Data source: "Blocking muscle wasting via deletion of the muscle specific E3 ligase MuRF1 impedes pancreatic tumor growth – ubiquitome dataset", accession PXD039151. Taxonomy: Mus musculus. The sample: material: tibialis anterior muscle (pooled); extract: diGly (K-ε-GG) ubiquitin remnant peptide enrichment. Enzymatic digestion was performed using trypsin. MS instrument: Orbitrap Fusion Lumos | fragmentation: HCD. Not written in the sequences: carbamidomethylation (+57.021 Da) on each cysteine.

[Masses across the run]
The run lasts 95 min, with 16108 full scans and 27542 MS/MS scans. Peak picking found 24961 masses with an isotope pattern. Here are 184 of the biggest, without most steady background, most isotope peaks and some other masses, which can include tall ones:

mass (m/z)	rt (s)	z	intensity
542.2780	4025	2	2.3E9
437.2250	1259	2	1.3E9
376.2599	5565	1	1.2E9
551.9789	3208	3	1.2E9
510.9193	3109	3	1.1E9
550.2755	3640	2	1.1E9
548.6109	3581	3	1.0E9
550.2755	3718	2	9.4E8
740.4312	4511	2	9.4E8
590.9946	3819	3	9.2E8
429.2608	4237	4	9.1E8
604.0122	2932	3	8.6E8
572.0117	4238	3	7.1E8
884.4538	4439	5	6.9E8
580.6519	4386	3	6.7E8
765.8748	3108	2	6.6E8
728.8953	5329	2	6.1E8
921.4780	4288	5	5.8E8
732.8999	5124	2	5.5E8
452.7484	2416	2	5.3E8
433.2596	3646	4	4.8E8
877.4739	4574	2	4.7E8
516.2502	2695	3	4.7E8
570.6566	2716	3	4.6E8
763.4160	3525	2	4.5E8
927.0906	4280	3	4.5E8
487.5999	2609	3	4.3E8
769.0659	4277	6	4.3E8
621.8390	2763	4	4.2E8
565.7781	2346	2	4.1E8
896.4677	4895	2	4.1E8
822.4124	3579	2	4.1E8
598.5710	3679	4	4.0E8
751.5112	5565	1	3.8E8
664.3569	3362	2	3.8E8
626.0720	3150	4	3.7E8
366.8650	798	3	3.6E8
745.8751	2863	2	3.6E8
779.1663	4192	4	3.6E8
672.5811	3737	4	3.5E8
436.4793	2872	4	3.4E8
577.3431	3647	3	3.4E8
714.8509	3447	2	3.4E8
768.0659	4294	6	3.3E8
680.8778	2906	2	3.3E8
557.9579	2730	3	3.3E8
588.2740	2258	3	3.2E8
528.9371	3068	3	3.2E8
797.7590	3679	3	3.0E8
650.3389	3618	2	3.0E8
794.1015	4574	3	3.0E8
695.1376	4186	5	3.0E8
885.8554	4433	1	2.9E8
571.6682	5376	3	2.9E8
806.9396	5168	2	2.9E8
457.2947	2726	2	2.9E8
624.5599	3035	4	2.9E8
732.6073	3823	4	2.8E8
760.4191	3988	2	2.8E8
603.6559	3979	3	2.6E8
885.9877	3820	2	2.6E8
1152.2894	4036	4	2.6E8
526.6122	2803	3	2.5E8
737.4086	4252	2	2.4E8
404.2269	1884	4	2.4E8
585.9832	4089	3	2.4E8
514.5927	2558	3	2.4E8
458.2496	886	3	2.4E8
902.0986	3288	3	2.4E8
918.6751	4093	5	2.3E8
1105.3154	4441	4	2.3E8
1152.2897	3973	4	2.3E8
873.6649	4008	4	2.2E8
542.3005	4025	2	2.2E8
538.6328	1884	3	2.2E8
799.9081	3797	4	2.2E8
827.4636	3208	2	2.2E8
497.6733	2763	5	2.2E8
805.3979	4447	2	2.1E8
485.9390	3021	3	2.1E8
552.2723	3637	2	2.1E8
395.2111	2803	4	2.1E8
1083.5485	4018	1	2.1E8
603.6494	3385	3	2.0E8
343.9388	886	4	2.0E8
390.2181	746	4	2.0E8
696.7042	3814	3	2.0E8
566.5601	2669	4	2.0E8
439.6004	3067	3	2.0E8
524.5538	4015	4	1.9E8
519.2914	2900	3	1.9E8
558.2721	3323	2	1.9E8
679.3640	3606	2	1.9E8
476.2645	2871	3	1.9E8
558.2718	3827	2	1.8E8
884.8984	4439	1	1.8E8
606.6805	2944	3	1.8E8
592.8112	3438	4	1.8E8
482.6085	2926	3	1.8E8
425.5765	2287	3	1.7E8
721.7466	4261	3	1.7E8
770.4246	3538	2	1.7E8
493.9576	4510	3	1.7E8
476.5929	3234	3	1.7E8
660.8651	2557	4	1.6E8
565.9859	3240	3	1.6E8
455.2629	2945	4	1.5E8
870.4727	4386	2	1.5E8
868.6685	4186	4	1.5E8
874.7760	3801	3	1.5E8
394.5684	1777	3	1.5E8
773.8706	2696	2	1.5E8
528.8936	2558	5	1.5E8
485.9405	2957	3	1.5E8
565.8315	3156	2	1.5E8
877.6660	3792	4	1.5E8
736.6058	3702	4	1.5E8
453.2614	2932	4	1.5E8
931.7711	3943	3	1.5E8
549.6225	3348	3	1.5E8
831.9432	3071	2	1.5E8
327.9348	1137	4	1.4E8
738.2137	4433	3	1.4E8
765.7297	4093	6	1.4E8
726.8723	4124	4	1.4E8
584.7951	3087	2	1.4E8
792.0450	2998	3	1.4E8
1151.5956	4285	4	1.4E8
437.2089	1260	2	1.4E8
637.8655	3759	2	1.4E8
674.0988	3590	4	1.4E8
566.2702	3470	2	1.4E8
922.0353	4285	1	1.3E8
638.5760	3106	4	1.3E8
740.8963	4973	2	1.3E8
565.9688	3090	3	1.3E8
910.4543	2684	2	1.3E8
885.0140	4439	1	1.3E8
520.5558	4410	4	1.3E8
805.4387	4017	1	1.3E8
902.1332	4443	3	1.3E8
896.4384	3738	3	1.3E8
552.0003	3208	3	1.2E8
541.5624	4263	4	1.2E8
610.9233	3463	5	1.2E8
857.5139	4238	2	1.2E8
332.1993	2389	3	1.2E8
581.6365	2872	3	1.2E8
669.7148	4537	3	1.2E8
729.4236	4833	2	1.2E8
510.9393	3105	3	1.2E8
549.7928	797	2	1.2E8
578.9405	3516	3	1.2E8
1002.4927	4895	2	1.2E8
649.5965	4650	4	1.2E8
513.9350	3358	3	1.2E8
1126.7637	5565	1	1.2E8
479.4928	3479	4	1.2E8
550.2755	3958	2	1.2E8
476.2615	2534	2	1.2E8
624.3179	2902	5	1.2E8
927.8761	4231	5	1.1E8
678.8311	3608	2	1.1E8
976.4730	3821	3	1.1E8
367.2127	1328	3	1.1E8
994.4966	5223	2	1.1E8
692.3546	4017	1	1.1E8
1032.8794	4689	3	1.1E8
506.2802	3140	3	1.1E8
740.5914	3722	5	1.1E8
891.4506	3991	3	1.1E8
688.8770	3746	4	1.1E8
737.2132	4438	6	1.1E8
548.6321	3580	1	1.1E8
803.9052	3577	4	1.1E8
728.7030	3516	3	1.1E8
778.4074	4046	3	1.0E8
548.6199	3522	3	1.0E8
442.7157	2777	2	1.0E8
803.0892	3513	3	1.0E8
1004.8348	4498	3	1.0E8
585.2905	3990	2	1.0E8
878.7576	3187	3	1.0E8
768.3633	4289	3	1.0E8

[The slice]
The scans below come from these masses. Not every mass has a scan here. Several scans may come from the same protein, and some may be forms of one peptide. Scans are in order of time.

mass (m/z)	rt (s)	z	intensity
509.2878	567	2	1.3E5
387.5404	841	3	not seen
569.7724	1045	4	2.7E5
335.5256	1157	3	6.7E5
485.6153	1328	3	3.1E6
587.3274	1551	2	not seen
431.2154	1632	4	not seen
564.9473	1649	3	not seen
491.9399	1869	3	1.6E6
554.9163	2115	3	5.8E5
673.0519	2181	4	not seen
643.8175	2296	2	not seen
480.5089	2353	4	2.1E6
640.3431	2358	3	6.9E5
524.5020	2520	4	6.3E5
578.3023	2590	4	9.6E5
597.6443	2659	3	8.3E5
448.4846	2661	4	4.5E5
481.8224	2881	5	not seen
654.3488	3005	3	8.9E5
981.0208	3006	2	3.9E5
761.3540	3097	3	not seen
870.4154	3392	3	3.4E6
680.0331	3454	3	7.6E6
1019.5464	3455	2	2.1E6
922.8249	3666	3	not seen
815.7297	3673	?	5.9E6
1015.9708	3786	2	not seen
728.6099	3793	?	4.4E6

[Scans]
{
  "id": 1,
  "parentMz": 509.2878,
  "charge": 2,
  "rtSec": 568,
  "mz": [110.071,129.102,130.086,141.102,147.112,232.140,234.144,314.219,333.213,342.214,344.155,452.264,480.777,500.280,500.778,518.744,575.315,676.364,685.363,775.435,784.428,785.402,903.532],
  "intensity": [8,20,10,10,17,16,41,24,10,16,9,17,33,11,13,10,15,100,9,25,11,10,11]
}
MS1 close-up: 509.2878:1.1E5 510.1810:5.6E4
Best candidate: K(gg)VTNQVSK
Match probability: 99%
Protein: Nebulin (Neb, A0A571BF58)
Matched peaks:
y1	147.112
y2	234.144
y3	333.213
y5	575.315
y6	676.364
y7	775.435
b2	342.214
b5	685.363
b6	784.428
y1-H2O	129.102
y1-NH3	130.086
a2	314.219
parent-H2O^2+	500.280
parent-NH3^2+	500.778
int(TNQ)	344.155

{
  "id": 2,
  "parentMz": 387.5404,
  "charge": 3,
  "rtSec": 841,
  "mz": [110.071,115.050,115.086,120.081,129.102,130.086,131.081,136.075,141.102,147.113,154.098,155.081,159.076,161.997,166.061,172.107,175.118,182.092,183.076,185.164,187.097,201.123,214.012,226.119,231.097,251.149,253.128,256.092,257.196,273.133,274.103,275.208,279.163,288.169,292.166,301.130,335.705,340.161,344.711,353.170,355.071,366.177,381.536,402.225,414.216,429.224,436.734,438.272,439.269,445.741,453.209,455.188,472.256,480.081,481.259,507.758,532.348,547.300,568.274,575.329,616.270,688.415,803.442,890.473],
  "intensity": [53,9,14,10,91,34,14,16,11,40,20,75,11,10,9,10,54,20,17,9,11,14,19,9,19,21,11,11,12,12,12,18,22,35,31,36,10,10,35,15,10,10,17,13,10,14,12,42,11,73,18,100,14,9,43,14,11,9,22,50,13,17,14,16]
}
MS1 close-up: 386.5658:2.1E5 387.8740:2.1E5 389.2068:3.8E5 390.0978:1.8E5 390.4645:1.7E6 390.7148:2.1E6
Best candidate: QAASDIHYKK
Match probability: 99%
Protein: Nebulin (Neb, A0A571BF58)
Matched peaks:
y1	147.113
y2	275.208
y3	438.272
y4	575.329
y4^2+	288.169
y5	688.415
y5^2+	344.711
y6	803.442
y6^2+	402.225
y7	890.473
y7^2+	445.741
y8^2+	481.259
b9^2+	507.758
y1-H2O	129.102
y1-NH3	130.086
y2-H2O	257.196
y7-H2O^2+	436.734
y8-H2O^2+	472.256
b2-H2O	182.092
b2-NH3	183.076
b3-H2O	253.128
b4-H2O	340.161
b5-H2O	455.188
b6-H2O	568.274
b7-H2O^2+	353.170
a2	172.107
parent-H2O^3+	381.536
int(AS-CO)	131.081
int(AS)	159.076
int(IH)	251.149
int(ASD-H2O)	256.092
int(HY-CO)	273.133
int(ASD)	274.103
int(YK)	292.166
int(HY)	301.130
int(DIH)	366.177
int(IHY)	414.216
int(HYK)	429.224
int(SDIH)	453.209
Imm-H	110.071
Imm-Y	136.075

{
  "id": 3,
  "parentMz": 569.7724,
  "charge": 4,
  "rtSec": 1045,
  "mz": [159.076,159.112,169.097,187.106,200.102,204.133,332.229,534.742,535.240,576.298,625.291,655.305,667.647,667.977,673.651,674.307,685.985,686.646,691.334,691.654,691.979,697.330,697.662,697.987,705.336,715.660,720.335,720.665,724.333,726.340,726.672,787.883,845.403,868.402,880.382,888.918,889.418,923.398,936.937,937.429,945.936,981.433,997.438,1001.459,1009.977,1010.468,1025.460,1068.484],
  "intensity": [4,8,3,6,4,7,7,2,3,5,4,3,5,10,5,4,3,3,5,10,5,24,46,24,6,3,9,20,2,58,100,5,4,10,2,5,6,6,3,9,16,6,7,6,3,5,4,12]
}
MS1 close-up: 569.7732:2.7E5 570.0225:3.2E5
Best candidate: VSAQNSDKSYKAEYEEDKGK
Match probability: 99%
Protein: Nebulin (Neb, A0A571BF58)
Matched peaks:
y2	204.133
y3	332.229
y5	576.298
y6	705.336
y7	868.402
y8	997.438
y9	1068.484
y9^2+	534.742
y13^2+	787.883
y14^2+	845.403
y15^2+	888.918
y16^2+	945.936
y17^2+	1009.977
y17^3+	673.651
y18^3+	697.330
y19^3+	726.340
b2	187.106
b18^3+	691.654
y16-H2O^2+	936.937
y16-NH3^2+	937.429
y17-NH3^2+	1001.459
b2-H2O	169.097
a2	159.112
int(SA)	159.076
int(AQ)	200.102
y9^2+ isotope	535.240
y18^3+ isotope	697.662
y19^3+ isotope	726.672
y15^2+ isotope	889.418

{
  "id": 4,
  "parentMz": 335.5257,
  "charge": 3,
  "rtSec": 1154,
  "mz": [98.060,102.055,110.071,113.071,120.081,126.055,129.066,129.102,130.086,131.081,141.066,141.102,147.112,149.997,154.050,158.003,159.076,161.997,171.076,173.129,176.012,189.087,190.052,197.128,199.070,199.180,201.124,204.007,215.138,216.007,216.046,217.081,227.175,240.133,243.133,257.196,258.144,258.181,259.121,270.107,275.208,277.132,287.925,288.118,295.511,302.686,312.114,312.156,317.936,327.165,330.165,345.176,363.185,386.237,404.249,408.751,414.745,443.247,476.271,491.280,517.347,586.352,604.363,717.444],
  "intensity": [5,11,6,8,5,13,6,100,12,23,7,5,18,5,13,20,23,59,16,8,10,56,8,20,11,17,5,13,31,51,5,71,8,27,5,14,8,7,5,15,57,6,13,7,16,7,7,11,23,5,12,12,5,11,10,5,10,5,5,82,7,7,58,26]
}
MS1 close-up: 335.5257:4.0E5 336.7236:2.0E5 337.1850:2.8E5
Best candidate: ASEIISEKK
Match probability: 99%
Protein: Nebulin (Neb, A0A571BF58)
Matched peaks:
y1	147.112
y2	275.208
y3	404.249
y4	491.280
y5	604.363
y5^2+	302.686
y6	717.444
b2	159.076
b3	288.118
y1-H2O	129.102
y1-NH3	130.086
y2-H2O	257.196
y2-NH3	258.181
y3-H2O	386.237
y5-H2O	586.352
y7-H2O^2+	414.745
b2-H2O	141.066
b3-H2O	270.107
a2	131.081
int(SEI-H2O)	312.156
int(SEK-H2O)	327.165
int(SEI)	330.165
int(SEK)	345.176
int(SEII)	443.247
Imm-E	102.055

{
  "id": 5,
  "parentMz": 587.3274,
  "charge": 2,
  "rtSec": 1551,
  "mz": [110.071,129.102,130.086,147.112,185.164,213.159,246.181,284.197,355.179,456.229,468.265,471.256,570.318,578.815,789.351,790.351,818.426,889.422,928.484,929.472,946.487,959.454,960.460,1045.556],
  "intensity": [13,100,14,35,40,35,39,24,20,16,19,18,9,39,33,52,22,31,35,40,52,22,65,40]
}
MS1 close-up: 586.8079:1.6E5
Best candidate: KVQDQLSEVK
Match probability: 99%
Protein: Nebulin (Neb, A0A571BF58)
Matched peaks:
y1	147.112
y2	246.181
y7	818.426
y8	946.487
y9	1045.556
b4	471.256
b8	928.484
y1-H2O	129.102
y1-NH3	130.086
y8-NH3	929.472
b8-NH3^2+	456.229
parent-NH3^2+	578.815

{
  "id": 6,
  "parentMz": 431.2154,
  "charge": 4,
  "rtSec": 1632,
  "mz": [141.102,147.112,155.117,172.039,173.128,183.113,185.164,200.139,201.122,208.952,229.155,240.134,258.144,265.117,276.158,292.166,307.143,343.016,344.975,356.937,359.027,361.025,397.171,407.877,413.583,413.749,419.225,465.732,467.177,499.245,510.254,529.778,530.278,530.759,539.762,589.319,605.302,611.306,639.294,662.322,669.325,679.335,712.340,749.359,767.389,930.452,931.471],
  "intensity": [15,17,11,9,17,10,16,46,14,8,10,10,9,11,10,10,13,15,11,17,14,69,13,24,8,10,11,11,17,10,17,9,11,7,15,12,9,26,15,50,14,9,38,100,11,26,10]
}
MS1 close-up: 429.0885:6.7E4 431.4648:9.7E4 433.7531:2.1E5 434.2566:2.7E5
Best candidate: NIASDYKYKEAYEK
Match probability: 99%
Protein: Nebulin (Neb, A0A571BF58)
Matched peaks:
y1	147.112
y2	276.158
y4	510.254
y5	639.294
y6	767.389
y7	930.452
y7^2+	465.732
y8^2+	529.778
y9^2+	611.306
y9^3+	407.877
y11^2+	712.340
y2-H2O	258.144
a2	200.139
y8^2+ isotope	530.278

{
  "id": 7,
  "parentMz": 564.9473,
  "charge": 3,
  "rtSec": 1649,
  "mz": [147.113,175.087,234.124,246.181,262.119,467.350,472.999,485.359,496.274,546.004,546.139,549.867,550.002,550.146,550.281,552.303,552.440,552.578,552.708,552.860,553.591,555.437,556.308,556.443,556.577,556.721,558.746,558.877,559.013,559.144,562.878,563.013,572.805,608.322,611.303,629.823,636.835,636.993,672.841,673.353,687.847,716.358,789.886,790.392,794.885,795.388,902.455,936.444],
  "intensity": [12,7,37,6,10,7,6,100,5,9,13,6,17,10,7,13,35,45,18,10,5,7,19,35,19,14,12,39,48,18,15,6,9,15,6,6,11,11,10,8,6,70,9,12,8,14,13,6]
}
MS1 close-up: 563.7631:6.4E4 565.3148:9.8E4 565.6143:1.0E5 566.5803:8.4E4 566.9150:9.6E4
Best candidate: NFSEAK(gg)YKDSYVK
Match probability: 95%
Protein: Nebulin (Neb, A0A571BF58)
Matched peaks:
y1	147.113
y2	246.181
y4	496.274
y5	611.303
y7	902.455
y8^2+	572.805
y9^2+	608.322
y10^2+	672.841
y11^2+	716.358
y12^2+	789.886
b2	262.119
a2	234.124
y12^2+ isotope	790.392

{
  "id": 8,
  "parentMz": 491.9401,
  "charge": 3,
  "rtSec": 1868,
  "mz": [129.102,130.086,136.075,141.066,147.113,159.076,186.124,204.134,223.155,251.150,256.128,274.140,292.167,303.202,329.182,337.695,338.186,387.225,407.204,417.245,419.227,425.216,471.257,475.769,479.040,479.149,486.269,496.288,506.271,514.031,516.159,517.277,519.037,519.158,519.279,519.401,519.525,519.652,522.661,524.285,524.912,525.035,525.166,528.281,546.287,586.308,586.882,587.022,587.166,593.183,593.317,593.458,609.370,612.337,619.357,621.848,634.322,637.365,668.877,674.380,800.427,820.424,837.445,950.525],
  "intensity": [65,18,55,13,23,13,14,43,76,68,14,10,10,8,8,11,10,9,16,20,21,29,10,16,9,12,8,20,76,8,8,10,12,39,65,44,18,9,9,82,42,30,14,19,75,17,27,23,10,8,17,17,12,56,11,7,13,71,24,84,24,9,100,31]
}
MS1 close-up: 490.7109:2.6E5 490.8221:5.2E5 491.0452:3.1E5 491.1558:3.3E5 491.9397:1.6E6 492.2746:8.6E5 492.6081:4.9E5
Best candidate: HISSVLYKENVGK
Match probability: 99%
Protein: a variant or close relative of Nebulin (Neb, A0A571BF58)
Matched peaks:
y1	147.113
y2	204.134
y3	303.202
y4	417.245
y5	546.287
y6	674.380
y6^2+	337.695
y7	837.445
y7^2+	419.227
y8	950.525
y8^2+	475.769
y11^2+	612.337
y12^2+	668.877
b2	251.150
b3	338.186
b4	425.216
b5	524.285
b6	637.365
b7	800.427
b10^2+	586.308
y1-H2O	129.102
y1-NH3	130.086
y2-H2O	186.124
y5-H2O	528.281
y6-NH3^2+	329.182
y7-NH3	820.424
b4-H2O	407.204
b5-H2O	506.271
b6-H2O	619.357
a2	223.155
a5	496.288
a6	609.370
parent-NH3^3+	486.269
int(SSV-H2O)	256.128
int(SSV)	274.140
int(YK)	292.167
int(ISSV)	387.225
int(KENV)	471.257
Imm-Y	136.075

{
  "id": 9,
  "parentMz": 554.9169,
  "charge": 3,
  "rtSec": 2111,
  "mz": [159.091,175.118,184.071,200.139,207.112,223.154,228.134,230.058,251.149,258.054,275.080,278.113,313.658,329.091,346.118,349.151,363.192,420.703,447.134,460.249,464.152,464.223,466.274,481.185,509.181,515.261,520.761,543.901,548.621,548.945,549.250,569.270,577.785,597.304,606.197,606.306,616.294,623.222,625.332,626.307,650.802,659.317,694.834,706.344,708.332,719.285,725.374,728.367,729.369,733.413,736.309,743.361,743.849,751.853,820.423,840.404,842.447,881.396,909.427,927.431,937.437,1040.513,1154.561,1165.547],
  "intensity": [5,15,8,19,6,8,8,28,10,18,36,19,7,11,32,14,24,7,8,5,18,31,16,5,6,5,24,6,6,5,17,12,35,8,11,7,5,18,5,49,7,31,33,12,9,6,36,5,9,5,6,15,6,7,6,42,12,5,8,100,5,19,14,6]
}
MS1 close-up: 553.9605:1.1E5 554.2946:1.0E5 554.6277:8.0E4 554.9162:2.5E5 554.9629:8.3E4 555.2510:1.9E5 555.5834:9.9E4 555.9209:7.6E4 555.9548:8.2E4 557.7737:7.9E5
Best candidate: CNAYNISDVCYKR
Match probability: 99%
Protein: Nebulin (Neb, A0A571BF58)
Matched peaks:
y1	175.118
y3	466.274
y4	626.307
y4^2+	313.658
y5	725.374
y5^2+	363.192
y6	840.404
y6^2+	420.703
y7	927.431
y7^2+	464.223
y8	1040.513
y8^2+	520.761
y9	1154.561
y9^2+	577.785
y10^2+	659.317
y11^2+	694.834
y12^2+	751.853
b2	275.080
b3	346.118
b4	509.181
b5	623.222
b6	736.309
y7-H2O	909.427
y9-NH3^2+	569.270
y10-NH3^2+	650.802
b2-NH3	258.054
b3-NH3	329.091
b5-NH3	606.197
b6-NH3	719.285
a4	481.185
parent-NH3^3+	549.250
int(NI-CO)	200.139
int(NI)	228.134
int(YN)	278.113
int(NAY)	349.151

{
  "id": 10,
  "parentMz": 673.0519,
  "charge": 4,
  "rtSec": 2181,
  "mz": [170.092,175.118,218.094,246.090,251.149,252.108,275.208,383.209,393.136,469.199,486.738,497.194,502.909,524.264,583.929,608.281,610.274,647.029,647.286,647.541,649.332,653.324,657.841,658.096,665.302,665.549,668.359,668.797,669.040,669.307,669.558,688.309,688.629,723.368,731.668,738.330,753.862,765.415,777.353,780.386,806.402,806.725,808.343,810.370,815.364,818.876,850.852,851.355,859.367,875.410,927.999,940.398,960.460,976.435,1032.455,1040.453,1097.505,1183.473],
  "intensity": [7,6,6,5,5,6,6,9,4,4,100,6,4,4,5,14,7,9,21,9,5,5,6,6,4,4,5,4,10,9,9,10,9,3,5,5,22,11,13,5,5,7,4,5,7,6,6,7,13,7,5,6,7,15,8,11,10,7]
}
Best candidate: NMNHIQSDNEYKQDYREWYR
Match probability: 99%
Protein: Nebulin (Neb, A0A571BF58)
Matched peaks:
y1	175.118
y3	524.264
y6^2+	486.738
y8^2+	608.281
y10^2+	753.862
y10^3+	502.909
y12^2+	875.410
y12^3+	583.929
y14^2+	976.435
y15^2+	1040.453
y16^3+	731.668
y17^3+	777.353
y18^3+	815.364
b2	246.090
b4	497.194
b5	610.274
b6	738.330
b8	940.398
b10	1183.473
b14^2+	859.367
b7-NH3	808.343
b14-NH3^2+	850.852
a2	218.094
a4	469.199
parent-NH3^4+	668.797
int(HI)	251.149
int(NH)	252.108
b14-NH3^2+ isotope	851.355

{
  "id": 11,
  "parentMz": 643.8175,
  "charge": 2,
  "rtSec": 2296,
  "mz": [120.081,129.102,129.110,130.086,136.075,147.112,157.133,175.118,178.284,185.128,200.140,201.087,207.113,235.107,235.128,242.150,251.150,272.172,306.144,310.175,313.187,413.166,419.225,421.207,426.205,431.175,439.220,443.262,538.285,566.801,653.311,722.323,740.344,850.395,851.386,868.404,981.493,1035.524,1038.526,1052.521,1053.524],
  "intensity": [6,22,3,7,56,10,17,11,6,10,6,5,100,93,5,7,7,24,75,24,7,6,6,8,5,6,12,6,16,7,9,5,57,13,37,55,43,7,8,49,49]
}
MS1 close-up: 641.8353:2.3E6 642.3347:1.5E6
Best candidate: AYALQSDVEYK
Match probability: 99%
Protein: Nebulin (Neb, A0A571BF58)
Matched peaks:
y1	147.112
y2	310.175
y3	439.220
y4	538.285
y5	653.311
y6	740.344
y7	868.404
y8	981.493
y9	1052.521
b2	235.107
b3	306.144
b4	419.225
y1-H2O	129.102
y1-NH3	130.086
y3-H2O	421.207
y7-H2O	850.395
a2	207.113
int(AL-CO)	157.133
int(AL)	185.128
int(LQ)	242.150
int(ALQ)	313.187
int(SDVE)	431.175
Imm-Y	136.075
y9 isotope	1053.524

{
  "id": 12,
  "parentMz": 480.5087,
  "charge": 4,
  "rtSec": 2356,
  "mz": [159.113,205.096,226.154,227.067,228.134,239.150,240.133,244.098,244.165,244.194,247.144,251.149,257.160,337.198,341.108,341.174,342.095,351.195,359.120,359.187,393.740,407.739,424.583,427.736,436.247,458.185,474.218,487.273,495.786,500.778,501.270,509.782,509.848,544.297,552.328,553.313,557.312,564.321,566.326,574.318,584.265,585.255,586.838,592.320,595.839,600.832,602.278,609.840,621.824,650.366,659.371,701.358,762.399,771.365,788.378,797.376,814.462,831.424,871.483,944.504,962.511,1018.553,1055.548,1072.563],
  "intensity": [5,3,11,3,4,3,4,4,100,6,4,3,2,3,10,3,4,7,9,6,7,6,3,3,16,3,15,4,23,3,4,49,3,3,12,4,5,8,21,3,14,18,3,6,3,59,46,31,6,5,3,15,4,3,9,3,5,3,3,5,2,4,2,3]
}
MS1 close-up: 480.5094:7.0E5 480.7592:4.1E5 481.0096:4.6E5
Best candidate: KQLGHHIGFLSVQDDPK
Match probability: 99%
Protein: Nebulin (Neb, A0A571BF58)
Matched peaks:
y2	244.165
y3	359.187
y4	474.218
y5	602.278
y7	788.378
b2	257.160
b5	564.321
b6^2+	351.195
b7	814.462
b7^2+	407.739
b8	871.483
b8^2+	436.247
b9	1018.553
b9^2+	509.782
b10^2+	566.326
b11^2+	609.840
b12^2+	659.371
y2-H2O	226.154
y5-H2O	584.265
y5-NH3	585.255
b2-H2O	239.150
b2-NH3	240.133
b8-NH3^2+	427.736
b9-H2O^2+	500.778
b9-NH3^2+	501.270
b10-H2O^2+	557.312
b11-H2O^2+	600.832
b12-H2O^2+	650.366
int(GF)	205.096
int(VQ)	228.134
int(HI)	251.149
int(QDD)	359.120
int(VQDD)	458.185

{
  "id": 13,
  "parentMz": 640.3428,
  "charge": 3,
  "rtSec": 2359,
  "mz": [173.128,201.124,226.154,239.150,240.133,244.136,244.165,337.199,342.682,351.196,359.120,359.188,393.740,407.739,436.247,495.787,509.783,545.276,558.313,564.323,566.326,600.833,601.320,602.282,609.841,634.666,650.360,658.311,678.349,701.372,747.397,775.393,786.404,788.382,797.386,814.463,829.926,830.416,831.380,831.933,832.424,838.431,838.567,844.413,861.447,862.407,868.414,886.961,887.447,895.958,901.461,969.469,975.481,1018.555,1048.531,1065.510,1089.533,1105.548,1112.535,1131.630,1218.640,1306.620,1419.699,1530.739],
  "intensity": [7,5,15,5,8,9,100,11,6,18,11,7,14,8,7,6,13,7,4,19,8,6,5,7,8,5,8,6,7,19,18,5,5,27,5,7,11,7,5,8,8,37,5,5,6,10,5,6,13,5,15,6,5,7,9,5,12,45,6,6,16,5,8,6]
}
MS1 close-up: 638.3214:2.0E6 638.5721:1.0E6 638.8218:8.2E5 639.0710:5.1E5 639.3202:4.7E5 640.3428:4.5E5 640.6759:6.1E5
Same neutral mass as scan 12, in a different charge state and at about the same time. Shared peaks include scan 12's b9, b9^2+, b10^2+, b11^2+, y2, y3, y5 and y7.
Best candidate: KQLGHHIGFLSVQDDPK
Match probability: 99%
Protein: Nebulin (Neb, A0A571BF58)
Matched peaks:
y2	244.165
y3	359.188
y5	602.282
y7	788.382
y8	901.461
y9	1048.531
y10	1105.548
y11	1218.640
y12^2+	678.349
y14^2+	775.393
y15^2+	831.933
y16^2+	895.958
b5	564.323
b6	701.372
b6^2+	351.196
b7	814.463
b7^2+	407.739
b8^2+	436.247
b9	1018.555
b9^2+	509.783
b10	1131.630
b10^2+	566.326
b11^2+	609.841
b15^2+	838.431
b16^2+	886.961
y2-H2O	226.154
y16-NH3^2+	887.447
b2-H2O	239.150
b2-NH3	240.133
b6-NH3^2+	342.682
b11-H2O^2+	600.833
b11-NH3^2+	601.320
b12-H2O^2+	650.360
b15-NH3^2+	829.926
parent-NH3^3+	634.666
int(LS-CO)	173.128
int(LS)	201.124
int(QDD)	359.120

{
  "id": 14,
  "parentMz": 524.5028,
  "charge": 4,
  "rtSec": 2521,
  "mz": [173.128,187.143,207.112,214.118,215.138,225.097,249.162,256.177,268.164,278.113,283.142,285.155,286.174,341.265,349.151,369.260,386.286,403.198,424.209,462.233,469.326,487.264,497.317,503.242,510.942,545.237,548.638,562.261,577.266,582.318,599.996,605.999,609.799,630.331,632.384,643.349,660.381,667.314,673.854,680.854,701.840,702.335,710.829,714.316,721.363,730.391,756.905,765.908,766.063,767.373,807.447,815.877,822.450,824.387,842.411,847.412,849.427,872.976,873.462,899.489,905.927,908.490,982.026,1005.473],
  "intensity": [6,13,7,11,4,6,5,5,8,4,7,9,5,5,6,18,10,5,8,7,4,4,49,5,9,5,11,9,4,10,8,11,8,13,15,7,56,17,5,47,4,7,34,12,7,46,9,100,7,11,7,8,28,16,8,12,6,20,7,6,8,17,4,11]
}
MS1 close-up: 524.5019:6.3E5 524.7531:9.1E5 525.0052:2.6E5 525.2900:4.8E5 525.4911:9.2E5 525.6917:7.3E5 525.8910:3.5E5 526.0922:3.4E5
Best candidate: VNAYNLSDNVYKHDWEK
Match probability: 99%
Protein: Nebulin (Neb, A0A571BF58)
Matched peaks:
y3	462.233
y4	577.266
y5	714.316
y6	842.411
y7	1005.473
y7^2+	503.242
y9^2+	609.799
y10^2+	667.314
y11^2+	710.829
y12^2+	767.373
y13^2+	824.387
y14^2+	905.927
b2	214.118
b3	285.155
b5	562.261
y5-NH3^2+	349.151
y13-NH3^2+	815.877
b5-NH3	545.237

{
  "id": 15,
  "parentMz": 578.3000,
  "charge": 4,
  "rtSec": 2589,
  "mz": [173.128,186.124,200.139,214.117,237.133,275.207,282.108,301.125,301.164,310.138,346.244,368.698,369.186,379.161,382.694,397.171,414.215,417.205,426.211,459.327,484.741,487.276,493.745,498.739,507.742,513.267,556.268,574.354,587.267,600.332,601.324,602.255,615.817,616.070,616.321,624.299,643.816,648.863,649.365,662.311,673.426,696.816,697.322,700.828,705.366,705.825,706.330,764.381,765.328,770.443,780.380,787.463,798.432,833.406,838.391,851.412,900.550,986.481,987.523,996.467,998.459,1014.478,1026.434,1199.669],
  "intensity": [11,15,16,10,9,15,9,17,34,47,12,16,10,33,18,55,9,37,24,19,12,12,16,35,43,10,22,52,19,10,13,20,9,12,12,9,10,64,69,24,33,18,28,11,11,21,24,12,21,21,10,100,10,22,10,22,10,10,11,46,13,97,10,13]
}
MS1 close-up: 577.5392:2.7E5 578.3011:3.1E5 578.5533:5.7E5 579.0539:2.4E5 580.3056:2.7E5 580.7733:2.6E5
Best candidate: HVLHNYSYPPDSINVDLAKK
Match probability: 99%
Protein: Nebulin (Neb, A0A571BF58)
Matched peaks:
y2	275.207
y3	346.244
y4	459.327
y5	574.354
y6	673.426
y7	787.463
y8	900.550
y11	1199.669
y11^2+	600.332
y12^2+	648.863
b2	237.133
b4	487.276
b5	601.324
b5^2+	301.164
b6	764.381
b6^2+	382.694
b7	851.412
b7^2+	426.211
b8	1014.478
b8^2+	507.742
b9^2+	556.268
b11^2+	662.311
b12^2+	705.825
y7-NH3	770.443
b7-H2O	833.406
b7-H2O^2+	417.205
b8-H2O	996.467
b8-H2O^2+	498.739
b12-H2O^2+	696.816
b12-NH3^2+	697.322
a8	986.481
int(NV-CO)	186.124
int(AK)	200.139
int(NV)	214.117
int(PPD)	310.138
int(PPDS)	397.171
int(PPDSIN)	624.299
y12^2+ isotope	649.365
b12^2+ isotope	706.330

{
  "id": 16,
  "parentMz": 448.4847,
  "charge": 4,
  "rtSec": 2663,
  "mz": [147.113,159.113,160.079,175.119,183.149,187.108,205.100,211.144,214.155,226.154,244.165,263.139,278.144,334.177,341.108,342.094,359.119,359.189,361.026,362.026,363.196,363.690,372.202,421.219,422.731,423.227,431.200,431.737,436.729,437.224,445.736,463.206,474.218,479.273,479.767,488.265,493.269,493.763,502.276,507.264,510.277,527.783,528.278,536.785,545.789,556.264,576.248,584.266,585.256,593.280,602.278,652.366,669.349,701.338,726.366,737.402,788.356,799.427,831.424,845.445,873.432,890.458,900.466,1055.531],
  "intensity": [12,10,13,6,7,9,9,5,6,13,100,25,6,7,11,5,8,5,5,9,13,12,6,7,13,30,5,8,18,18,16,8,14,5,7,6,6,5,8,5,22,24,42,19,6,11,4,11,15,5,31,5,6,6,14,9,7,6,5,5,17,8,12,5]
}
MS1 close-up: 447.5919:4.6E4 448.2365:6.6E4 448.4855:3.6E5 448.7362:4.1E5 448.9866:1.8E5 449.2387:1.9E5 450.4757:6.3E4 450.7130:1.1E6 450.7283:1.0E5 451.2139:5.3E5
Relative to scan 12, the neutral mass is about 128.10 Da lighter. The peaks in common include that scan's y2, y3, y4 and y5. Shifted by that mass, divided by the ion's charge: scan 12's b8^2+ to 372.202 (b7^2+ here), b9 to 890.458 (b8 here), b9^2+ to 445.736 (b8^2+ here), b10^2+ to 502.276 (b9^2+ here), b11^2+ to 545.789 (b10^2+ here).
Best candidate: QLGHHIGFLSVQDDPK
Match probability: 99%
Protein: Nebulin (Neb, A0A571BF58)
Matched peaks:
y1	147.113
y2	244.165
y3	359.189
y4	474.218
y5	602.278
y6	701.338
b7^2+	372.202
b8	890.458
b8^2+	445.736
b9^2+	502.276
b10^2+	545.789
y2-H2O	226.154
y5-H2O	584.266
y5-NH3	585.256
b5-NH3	556.264
b5-H2O^2+	278.144
b6-NH3	669.349
b7-NH3	726.366
b7-H2O^2+	363.196
b7-NH3^2+	363.690
b8-NH3	873.432
b8-H2O^2+	436.729
b8-NH3^2+	437.224
b9-H2O^2+	493.269
b9-NH3^2+	493.763
b10-H2O^2+	536.785
a2	214.155
int(SV-CO)	159.113
int(SV)	187.108
int(QDD)	359.119

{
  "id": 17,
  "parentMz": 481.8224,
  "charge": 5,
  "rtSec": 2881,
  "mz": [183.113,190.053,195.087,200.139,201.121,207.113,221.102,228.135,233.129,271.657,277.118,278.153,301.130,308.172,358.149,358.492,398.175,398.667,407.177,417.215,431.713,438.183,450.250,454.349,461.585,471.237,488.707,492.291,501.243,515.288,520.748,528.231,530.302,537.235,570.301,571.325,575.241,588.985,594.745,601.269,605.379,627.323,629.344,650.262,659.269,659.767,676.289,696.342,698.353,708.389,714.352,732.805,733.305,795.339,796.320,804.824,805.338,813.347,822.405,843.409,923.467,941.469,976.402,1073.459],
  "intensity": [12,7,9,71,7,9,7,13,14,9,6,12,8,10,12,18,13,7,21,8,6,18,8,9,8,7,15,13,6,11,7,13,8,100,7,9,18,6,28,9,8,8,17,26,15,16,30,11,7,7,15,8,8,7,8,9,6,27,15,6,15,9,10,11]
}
Best candidate: NILGHYVGSFEDPYHTHCMK
Match probability: 99%
Protein: Nebulin (Neb, A0A571BF58)
Matched peaks:
y2	278.153
y3	438.183
y4	575.241
y5	676.289
y6	813.347
y6^2+	407.177
y7	976.402
y7^2+	488.707
y8	1073.459
y8^2+	537.235
y8^3+	358.492
y9^2+	594.745
y10^2+	659.269
y11^2+	732.805
y13^2+	804.824
b2	228.135
b6	698.353
b9	941.469
b9^2+	471.237
y6-H2O	795.339
y6-NH3	796.320
y6-H2O^2+	398.175
y6-NH3^2+	398.667
y8-H2O^2+	528.231
y10-H2O^2+	650.262
b9-H2O	923.467
a2	200.139
int(GH)	195.087
int(FE)	277.118
int(HY)	301.130
int(LGH)	308.172
int(GHY)	358.149
y10^2+ isotope	659.767
y11^2+ isotope	733.305

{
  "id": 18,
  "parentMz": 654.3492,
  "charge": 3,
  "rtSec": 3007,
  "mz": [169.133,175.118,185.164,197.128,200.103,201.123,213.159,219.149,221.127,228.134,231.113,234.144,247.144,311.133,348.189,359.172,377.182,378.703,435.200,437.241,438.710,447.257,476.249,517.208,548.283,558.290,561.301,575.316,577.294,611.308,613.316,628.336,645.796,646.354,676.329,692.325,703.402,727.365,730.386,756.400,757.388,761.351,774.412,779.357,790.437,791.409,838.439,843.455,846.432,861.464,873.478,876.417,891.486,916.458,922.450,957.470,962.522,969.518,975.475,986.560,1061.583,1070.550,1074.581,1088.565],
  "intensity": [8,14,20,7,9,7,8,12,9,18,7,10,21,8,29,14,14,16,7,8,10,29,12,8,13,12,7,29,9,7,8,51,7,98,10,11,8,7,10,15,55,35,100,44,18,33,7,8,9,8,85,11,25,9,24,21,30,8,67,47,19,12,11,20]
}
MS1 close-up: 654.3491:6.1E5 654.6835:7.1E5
Best candidate: FTQVTDSPVLVQAQVNSK
Match probability: 99%
Protein: Nebulin (Neb, A0A571BF58)
Matched peaks:
y2	234.144
y3	348.189
y4	447.257
y5	575.316
y6	646.354
y7	774.412
y8	873.478
y8^2+	437.241
y9	986.560
b3	377.182
b4	476.249
b5	577.294
b6	692.325
b7	779.357
b8	876.417
b9	975.475
b10	1088.565
y5-NH3	558.290
y6-H2O	628.336
y7-H2O	756.400
y7-NH3	757.388
y7-H2O^2+	378.703
y9-NH3	969.518
b2-H2O	231.113
b3-H2O	359.172
b7-H2O	761.351
b9-H2O	957.470
b10-H2O	1070.550
a2	221.127
int(PV-CO)	169.133
int(VL-CO)	185.164
int(PV)	197.128
int(QA)	200.103
int(VT)	201.123
int(VL)	213.159
int(QV)	228.134

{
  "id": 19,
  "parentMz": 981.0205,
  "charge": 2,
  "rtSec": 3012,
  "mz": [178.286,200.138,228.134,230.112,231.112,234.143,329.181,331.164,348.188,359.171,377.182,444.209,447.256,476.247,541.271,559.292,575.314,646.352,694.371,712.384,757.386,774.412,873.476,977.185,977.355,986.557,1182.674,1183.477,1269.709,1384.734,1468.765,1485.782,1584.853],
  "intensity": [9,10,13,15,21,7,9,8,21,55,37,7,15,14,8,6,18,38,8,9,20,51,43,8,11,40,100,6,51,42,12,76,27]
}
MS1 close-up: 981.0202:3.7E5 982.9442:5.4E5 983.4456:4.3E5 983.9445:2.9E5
The same neutral mass as scan 18, in a different charge state and at about the same time. The peaks in common include that scan's y2, y3, y4, y5, y6, y7, y8 and y9.
Best candidate: FTQVTDSPVLVQAQVNSK
Match probability: 99%
Protein: Nebulin (Neb, A0A571BF58)
Matched peaks:
y2	234.143
y3	348.188
y4	447.256
y5	575.314
y6	646.352
y7	774.412
y8	873.476
y9	986.557
y11	1182.674
y12	1269.709
y13	1384.734
y14	1485.782
y15	1584.853
b3	377.182
b4	476.247
y3-NH3	331.164
y7-NH3	757.386
y14-NH3	1468.765
b2-H2O	231.112
b3-H2O	359.171
b5-H2O	559.292
int(QV-CO)	200.138
int(QV)	228.134
int(TQ)	230.112
int(TQV)	329.181
int(QVTD)	444.209

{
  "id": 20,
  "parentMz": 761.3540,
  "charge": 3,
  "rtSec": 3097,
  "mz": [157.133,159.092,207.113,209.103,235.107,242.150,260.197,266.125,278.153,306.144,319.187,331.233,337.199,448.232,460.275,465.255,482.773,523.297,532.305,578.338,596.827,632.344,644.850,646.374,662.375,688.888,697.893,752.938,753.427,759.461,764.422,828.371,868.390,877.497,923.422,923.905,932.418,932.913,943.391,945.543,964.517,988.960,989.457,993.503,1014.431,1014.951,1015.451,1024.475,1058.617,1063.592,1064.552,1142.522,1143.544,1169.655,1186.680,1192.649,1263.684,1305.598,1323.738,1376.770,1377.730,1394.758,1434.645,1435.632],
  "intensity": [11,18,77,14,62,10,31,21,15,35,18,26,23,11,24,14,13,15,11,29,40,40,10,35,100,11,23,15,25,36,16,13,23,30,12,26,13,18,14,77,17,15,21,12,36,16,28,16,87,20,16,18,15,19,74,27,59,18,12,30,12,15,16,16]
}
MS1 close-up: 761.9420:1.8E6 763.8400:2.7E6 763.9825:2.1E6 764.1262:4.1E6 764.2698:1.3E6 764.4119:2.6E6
Against scan 11, the neutral mass is about 995.42 Da heavier. Recurring here: scan 11's b2 and b3. Moved by the same mass: scan 11's y1 to 1142.522 (y9 here), y2 to 1305.598 (y10 here), y3 to 1434.645 (y11 here).
Best candidate: AYALQSDVEYKADYNSWMK
Match probability: 99%
Protein: Nebulin (Neb, A0A571BF58)
Matched peaks:
y2	278.153
y6	828.371
y7	943.391
y8	1014.431
y9	1142.522
y10	1305.598
y11	1434.645
y14^2+	868.390
y15^2+	932.418
y16^2+	988.960
y17^2+	1024.475
b2	235.107
b3	306.144
y15-H2O^2+	923.422
y15-NH3^2+	923.905
y17-H2O^2+	1015.451
a2	207.113
Imm-W	159.092
y15^2+ isotope	932.913
y16^2+ isotope	989.457

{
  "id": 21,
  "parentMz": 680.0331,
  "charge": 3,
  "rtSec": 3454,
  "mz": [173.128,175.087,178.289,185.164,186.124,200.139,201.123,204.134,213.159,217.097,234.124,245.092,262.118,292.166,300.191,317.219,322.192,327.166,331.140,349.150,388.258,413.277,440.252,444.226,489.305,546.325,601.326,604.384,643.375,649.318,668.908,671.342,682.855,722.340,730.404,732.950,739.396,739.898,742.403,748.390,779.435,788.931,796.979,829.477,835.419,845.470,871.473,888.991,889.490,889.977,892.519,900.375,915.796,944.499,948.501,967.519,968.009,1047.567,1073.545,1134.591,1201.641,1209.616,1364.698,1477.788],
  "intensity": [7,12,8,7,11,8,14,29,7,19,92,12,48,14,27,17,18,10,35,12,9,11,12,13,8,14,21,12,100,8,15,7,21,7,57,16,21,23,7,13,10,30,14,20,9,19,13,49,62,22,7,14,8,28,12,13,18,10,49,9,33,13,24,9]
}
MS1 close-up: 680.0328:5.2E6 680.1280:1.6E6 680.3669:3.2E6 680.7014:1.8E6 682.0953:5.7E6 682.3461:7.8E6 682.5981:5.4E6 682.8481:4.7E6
Best candidate: NFSLVLYKEDVSPGTAIGK
Match probability: 99%
Protein: a variant or close relative of Nebulin (Neb, A0A571BF58)
Matched peaks:
y2	204.134
y3	317.219
y4	388.258
y5	489.305
y6	546.325
y7	643.375
y7^2+	322.192
y8	730.404
y9	829.477
y10	944.499
y11	1073.545
y12	1201.641
y12^2+	601.326
y13	1364.698
y13^2+	682.855
y14	1477.788
y14^2+	739.396
y15^2+	788.931
y16^2+	845.470
y17^2+	888.991
b2	262.118
b3	349.150
b10	1209.616
y2-H2O	186.124
y3-NH3	300.191
b2-NH3	245.092
b3-H2O	331.140
b4-H2O	444.226
a2	234.124
int(SL-CO)	173.128
int(LV-CO)	185.164
int(SL)	201.123
int(LV)	213.159
int(YK)	292.166
int(PGTA)	327.166
int(SLVL)	413.277
int(PGTAI)	440.252
y14^2+ isotope	739.898
y17^2+ isotope	889.490

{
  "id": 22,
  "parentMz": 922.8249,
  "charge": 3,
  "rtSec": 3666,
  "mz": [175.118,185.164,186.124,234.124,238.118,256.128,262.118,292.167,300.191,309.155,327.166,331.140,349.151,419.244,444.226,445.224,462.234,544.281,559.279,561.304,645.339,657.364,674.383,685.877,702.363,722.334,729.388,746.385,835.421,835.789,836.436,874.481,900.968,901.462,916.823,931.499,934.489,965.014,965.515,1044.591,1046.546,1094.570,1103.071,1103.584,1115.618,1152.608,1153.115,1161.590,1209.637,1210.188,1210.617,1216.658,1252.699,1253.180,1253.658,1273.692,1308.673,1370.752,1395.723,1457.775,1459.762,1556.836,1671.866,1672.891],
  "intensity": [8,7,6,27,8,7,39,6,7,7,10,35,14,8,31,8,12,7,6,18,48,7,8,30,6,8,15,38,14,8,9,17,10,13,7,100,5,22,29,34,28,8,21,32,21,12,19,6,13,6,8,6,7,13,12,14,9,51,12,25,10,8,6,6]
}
Best candidate: NFSLVLYKEDVSPGTAIGKTPEMLR isolated at M+1
Match probability: 99%
Protein: a variant or close relative of Nebulin (Neb, A0A571BF58)
Matched peaks:
y1	175.118
y3	419.244
y5	645.339
y6	746.385
y7	874.481
y8	931.499
y9	1044.591
y10	1115.618
y11	1216.658
y12	1273.692
y13	1370.752
y13^2+	685.877
y14	1457.775
y14^2+	729.388
y15	1556.836
y16	1671.866
y16^2+	836.436
y17^2+	900.968
y18^2+	965.014
y19^2+	1046.546
y20^2+	1103.071
y21^2+	1152.608
y23^2+	1252.699
b2	262.118
b3	349.151
b4	462.234
b5	561.304
b6	674.383
b9	1094.570
b10	1209.637
b11	1308.673
b12	1395.723
b3-H2O	331.140
b4-H2O	444.226
b5-NH3	544.281
b6-NH3	657.364
a2	234.124
parent-NH3^3+	916.823
int(GK)	186.124
int(PGT-H2O)	238.118
int(PGT)	256.128
int(YK)	292.167
int(SLV)	300.191
int(PGTA)	327.166
y17^2+ isotope	901.462
y18^2+ isotope	965.515
y21^2+ isotope	1153.115

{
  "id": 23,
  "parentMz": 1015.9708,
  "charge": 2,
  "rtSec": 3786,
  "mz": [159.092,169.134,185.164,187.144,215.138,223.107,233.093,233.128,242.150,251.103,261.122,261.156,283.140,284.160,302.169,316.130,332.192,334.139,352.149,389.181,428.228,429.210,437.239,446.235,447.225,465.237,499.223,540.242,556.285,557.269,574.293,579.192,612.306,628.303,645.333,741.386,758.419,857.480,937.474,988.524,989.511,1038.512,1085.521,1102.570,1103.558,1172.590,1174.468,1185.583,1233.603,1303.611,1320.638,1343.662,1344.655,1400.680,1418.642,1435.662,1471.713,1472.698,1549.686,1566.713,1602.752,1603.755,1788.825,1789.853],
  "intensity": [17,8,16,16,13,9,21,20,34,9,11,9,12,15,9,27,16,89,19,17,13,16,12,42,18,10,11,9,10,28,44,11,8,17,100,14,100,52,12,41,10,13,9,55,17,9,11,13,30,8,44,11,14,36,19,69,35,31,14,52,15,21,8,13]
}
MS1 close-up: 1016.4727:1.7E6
Best candidate: YSTLMDSMNMVLAQNNAK
Match probability: 99%
Protein: Nebulin (Neb, A0A571BF58)
Matched peaks:
y3	332.192
y4	446.235
y5	574.293
y6	645.333
y7	758.419
y8	857.480
y9	988.524
y10	1102.570
y11	1233.603
y12	1320.638
y13	1435.662
y14	1566.713
b2	251.103
b3	352.149
b4	465.237
b10	1174.468
y4-H2O	428.228
y4-NH3	429.210
y5-NH3	557.269
y6-NH3	628.303
y7-NH3	741.386
y10-NH3	1085.521
y12-NH3	1303.611
y13-NH3	1418.642
y14-NH3	1549.686
b2-H2O	233.093
b3-H2O	334.139
b4-H2O	447.225
a2	223.107
a4	437.239
int(TL-CO)	187.144
int(TL)	215.138
int(STL-H2O)	284.160
int(STL)	302.169

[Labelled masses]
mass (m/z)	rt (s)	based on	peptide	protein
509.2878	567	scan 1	K(gg)VTNQVSK	Neb
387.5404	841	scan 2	QAASDIHYKK	Neb
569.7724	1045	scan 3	VSAQNSDKSYKAEYEEDKGK	Neb
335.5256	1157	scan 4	ASEIISEKK	Neb
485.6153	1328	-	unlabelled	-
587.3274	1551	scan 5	KVQDQLSEVK	Neb
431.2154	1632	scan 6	NIASDYKYKEAYEK	Neb
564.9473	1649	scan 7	NFSEAK(gg)YKDSYVK	Neb
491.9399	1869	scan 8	HISSVLYKENVGK	a variant or close relative of Neb
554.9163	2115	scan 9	CNAYNISDVCYKR	Neb
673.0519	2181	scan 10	NMNHIQSDNEYKQDYREWYR	Neb
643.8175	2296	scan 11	AYALQSDVEYK	Neb
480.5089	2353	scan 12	KQLGHHIGFLSVQDDPK	Neb
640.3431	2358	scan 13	KQLGHHIGFLSVQDDPK	Neb
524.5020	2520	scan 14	VNAYNLSDNVYKHDWEK	Neb
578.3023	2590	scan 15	HVLHNYSYPPDSINVDLAKK	Neb
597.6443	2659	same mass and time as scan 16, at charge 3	QLGHHIGFLSVQDDPK	Neb
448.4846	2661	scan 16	QLGHHIGFLSVQDDPK	Neb
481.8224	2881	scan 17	NILGHYVGSFEDPYHTHCMK	Neb
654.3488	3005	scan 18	FTQVTDSPVLVQAQVNSK	Neb
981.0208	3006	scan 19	FTQVTDSPVLVQAQVNSK	Neb
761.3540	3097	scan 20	AYALQSDVEYKADYNSWMK	Neb
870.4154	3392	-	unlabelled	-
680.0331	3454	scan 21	NFSLVLYKEDVSPGTAIGK	a variant or close relative of Neb
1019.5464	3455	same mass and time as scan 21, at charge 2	NFSLVLYKEDVSPGTAIGK	a variant or close relative of Neb
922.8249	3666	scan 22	NFSLVLYKEDVSPGTAIGKTPEMLR isolated at M+1	a variant or close relative of Neb
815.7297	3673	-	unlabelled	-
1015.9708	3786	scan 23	YSTLMDSMNMVLAQNNAK	Neb
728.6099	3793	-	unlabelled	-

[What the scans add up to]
- Scans 1, 2, 3, 4, 5, 6, 7, 8, 9, 10, 11, 12, 13, 14, 15, 16, 17, 18, 19, 20, 21, 22 and 23: 21 peptides of Nebulin (Neb, A0A571BF58) or of its close relatives.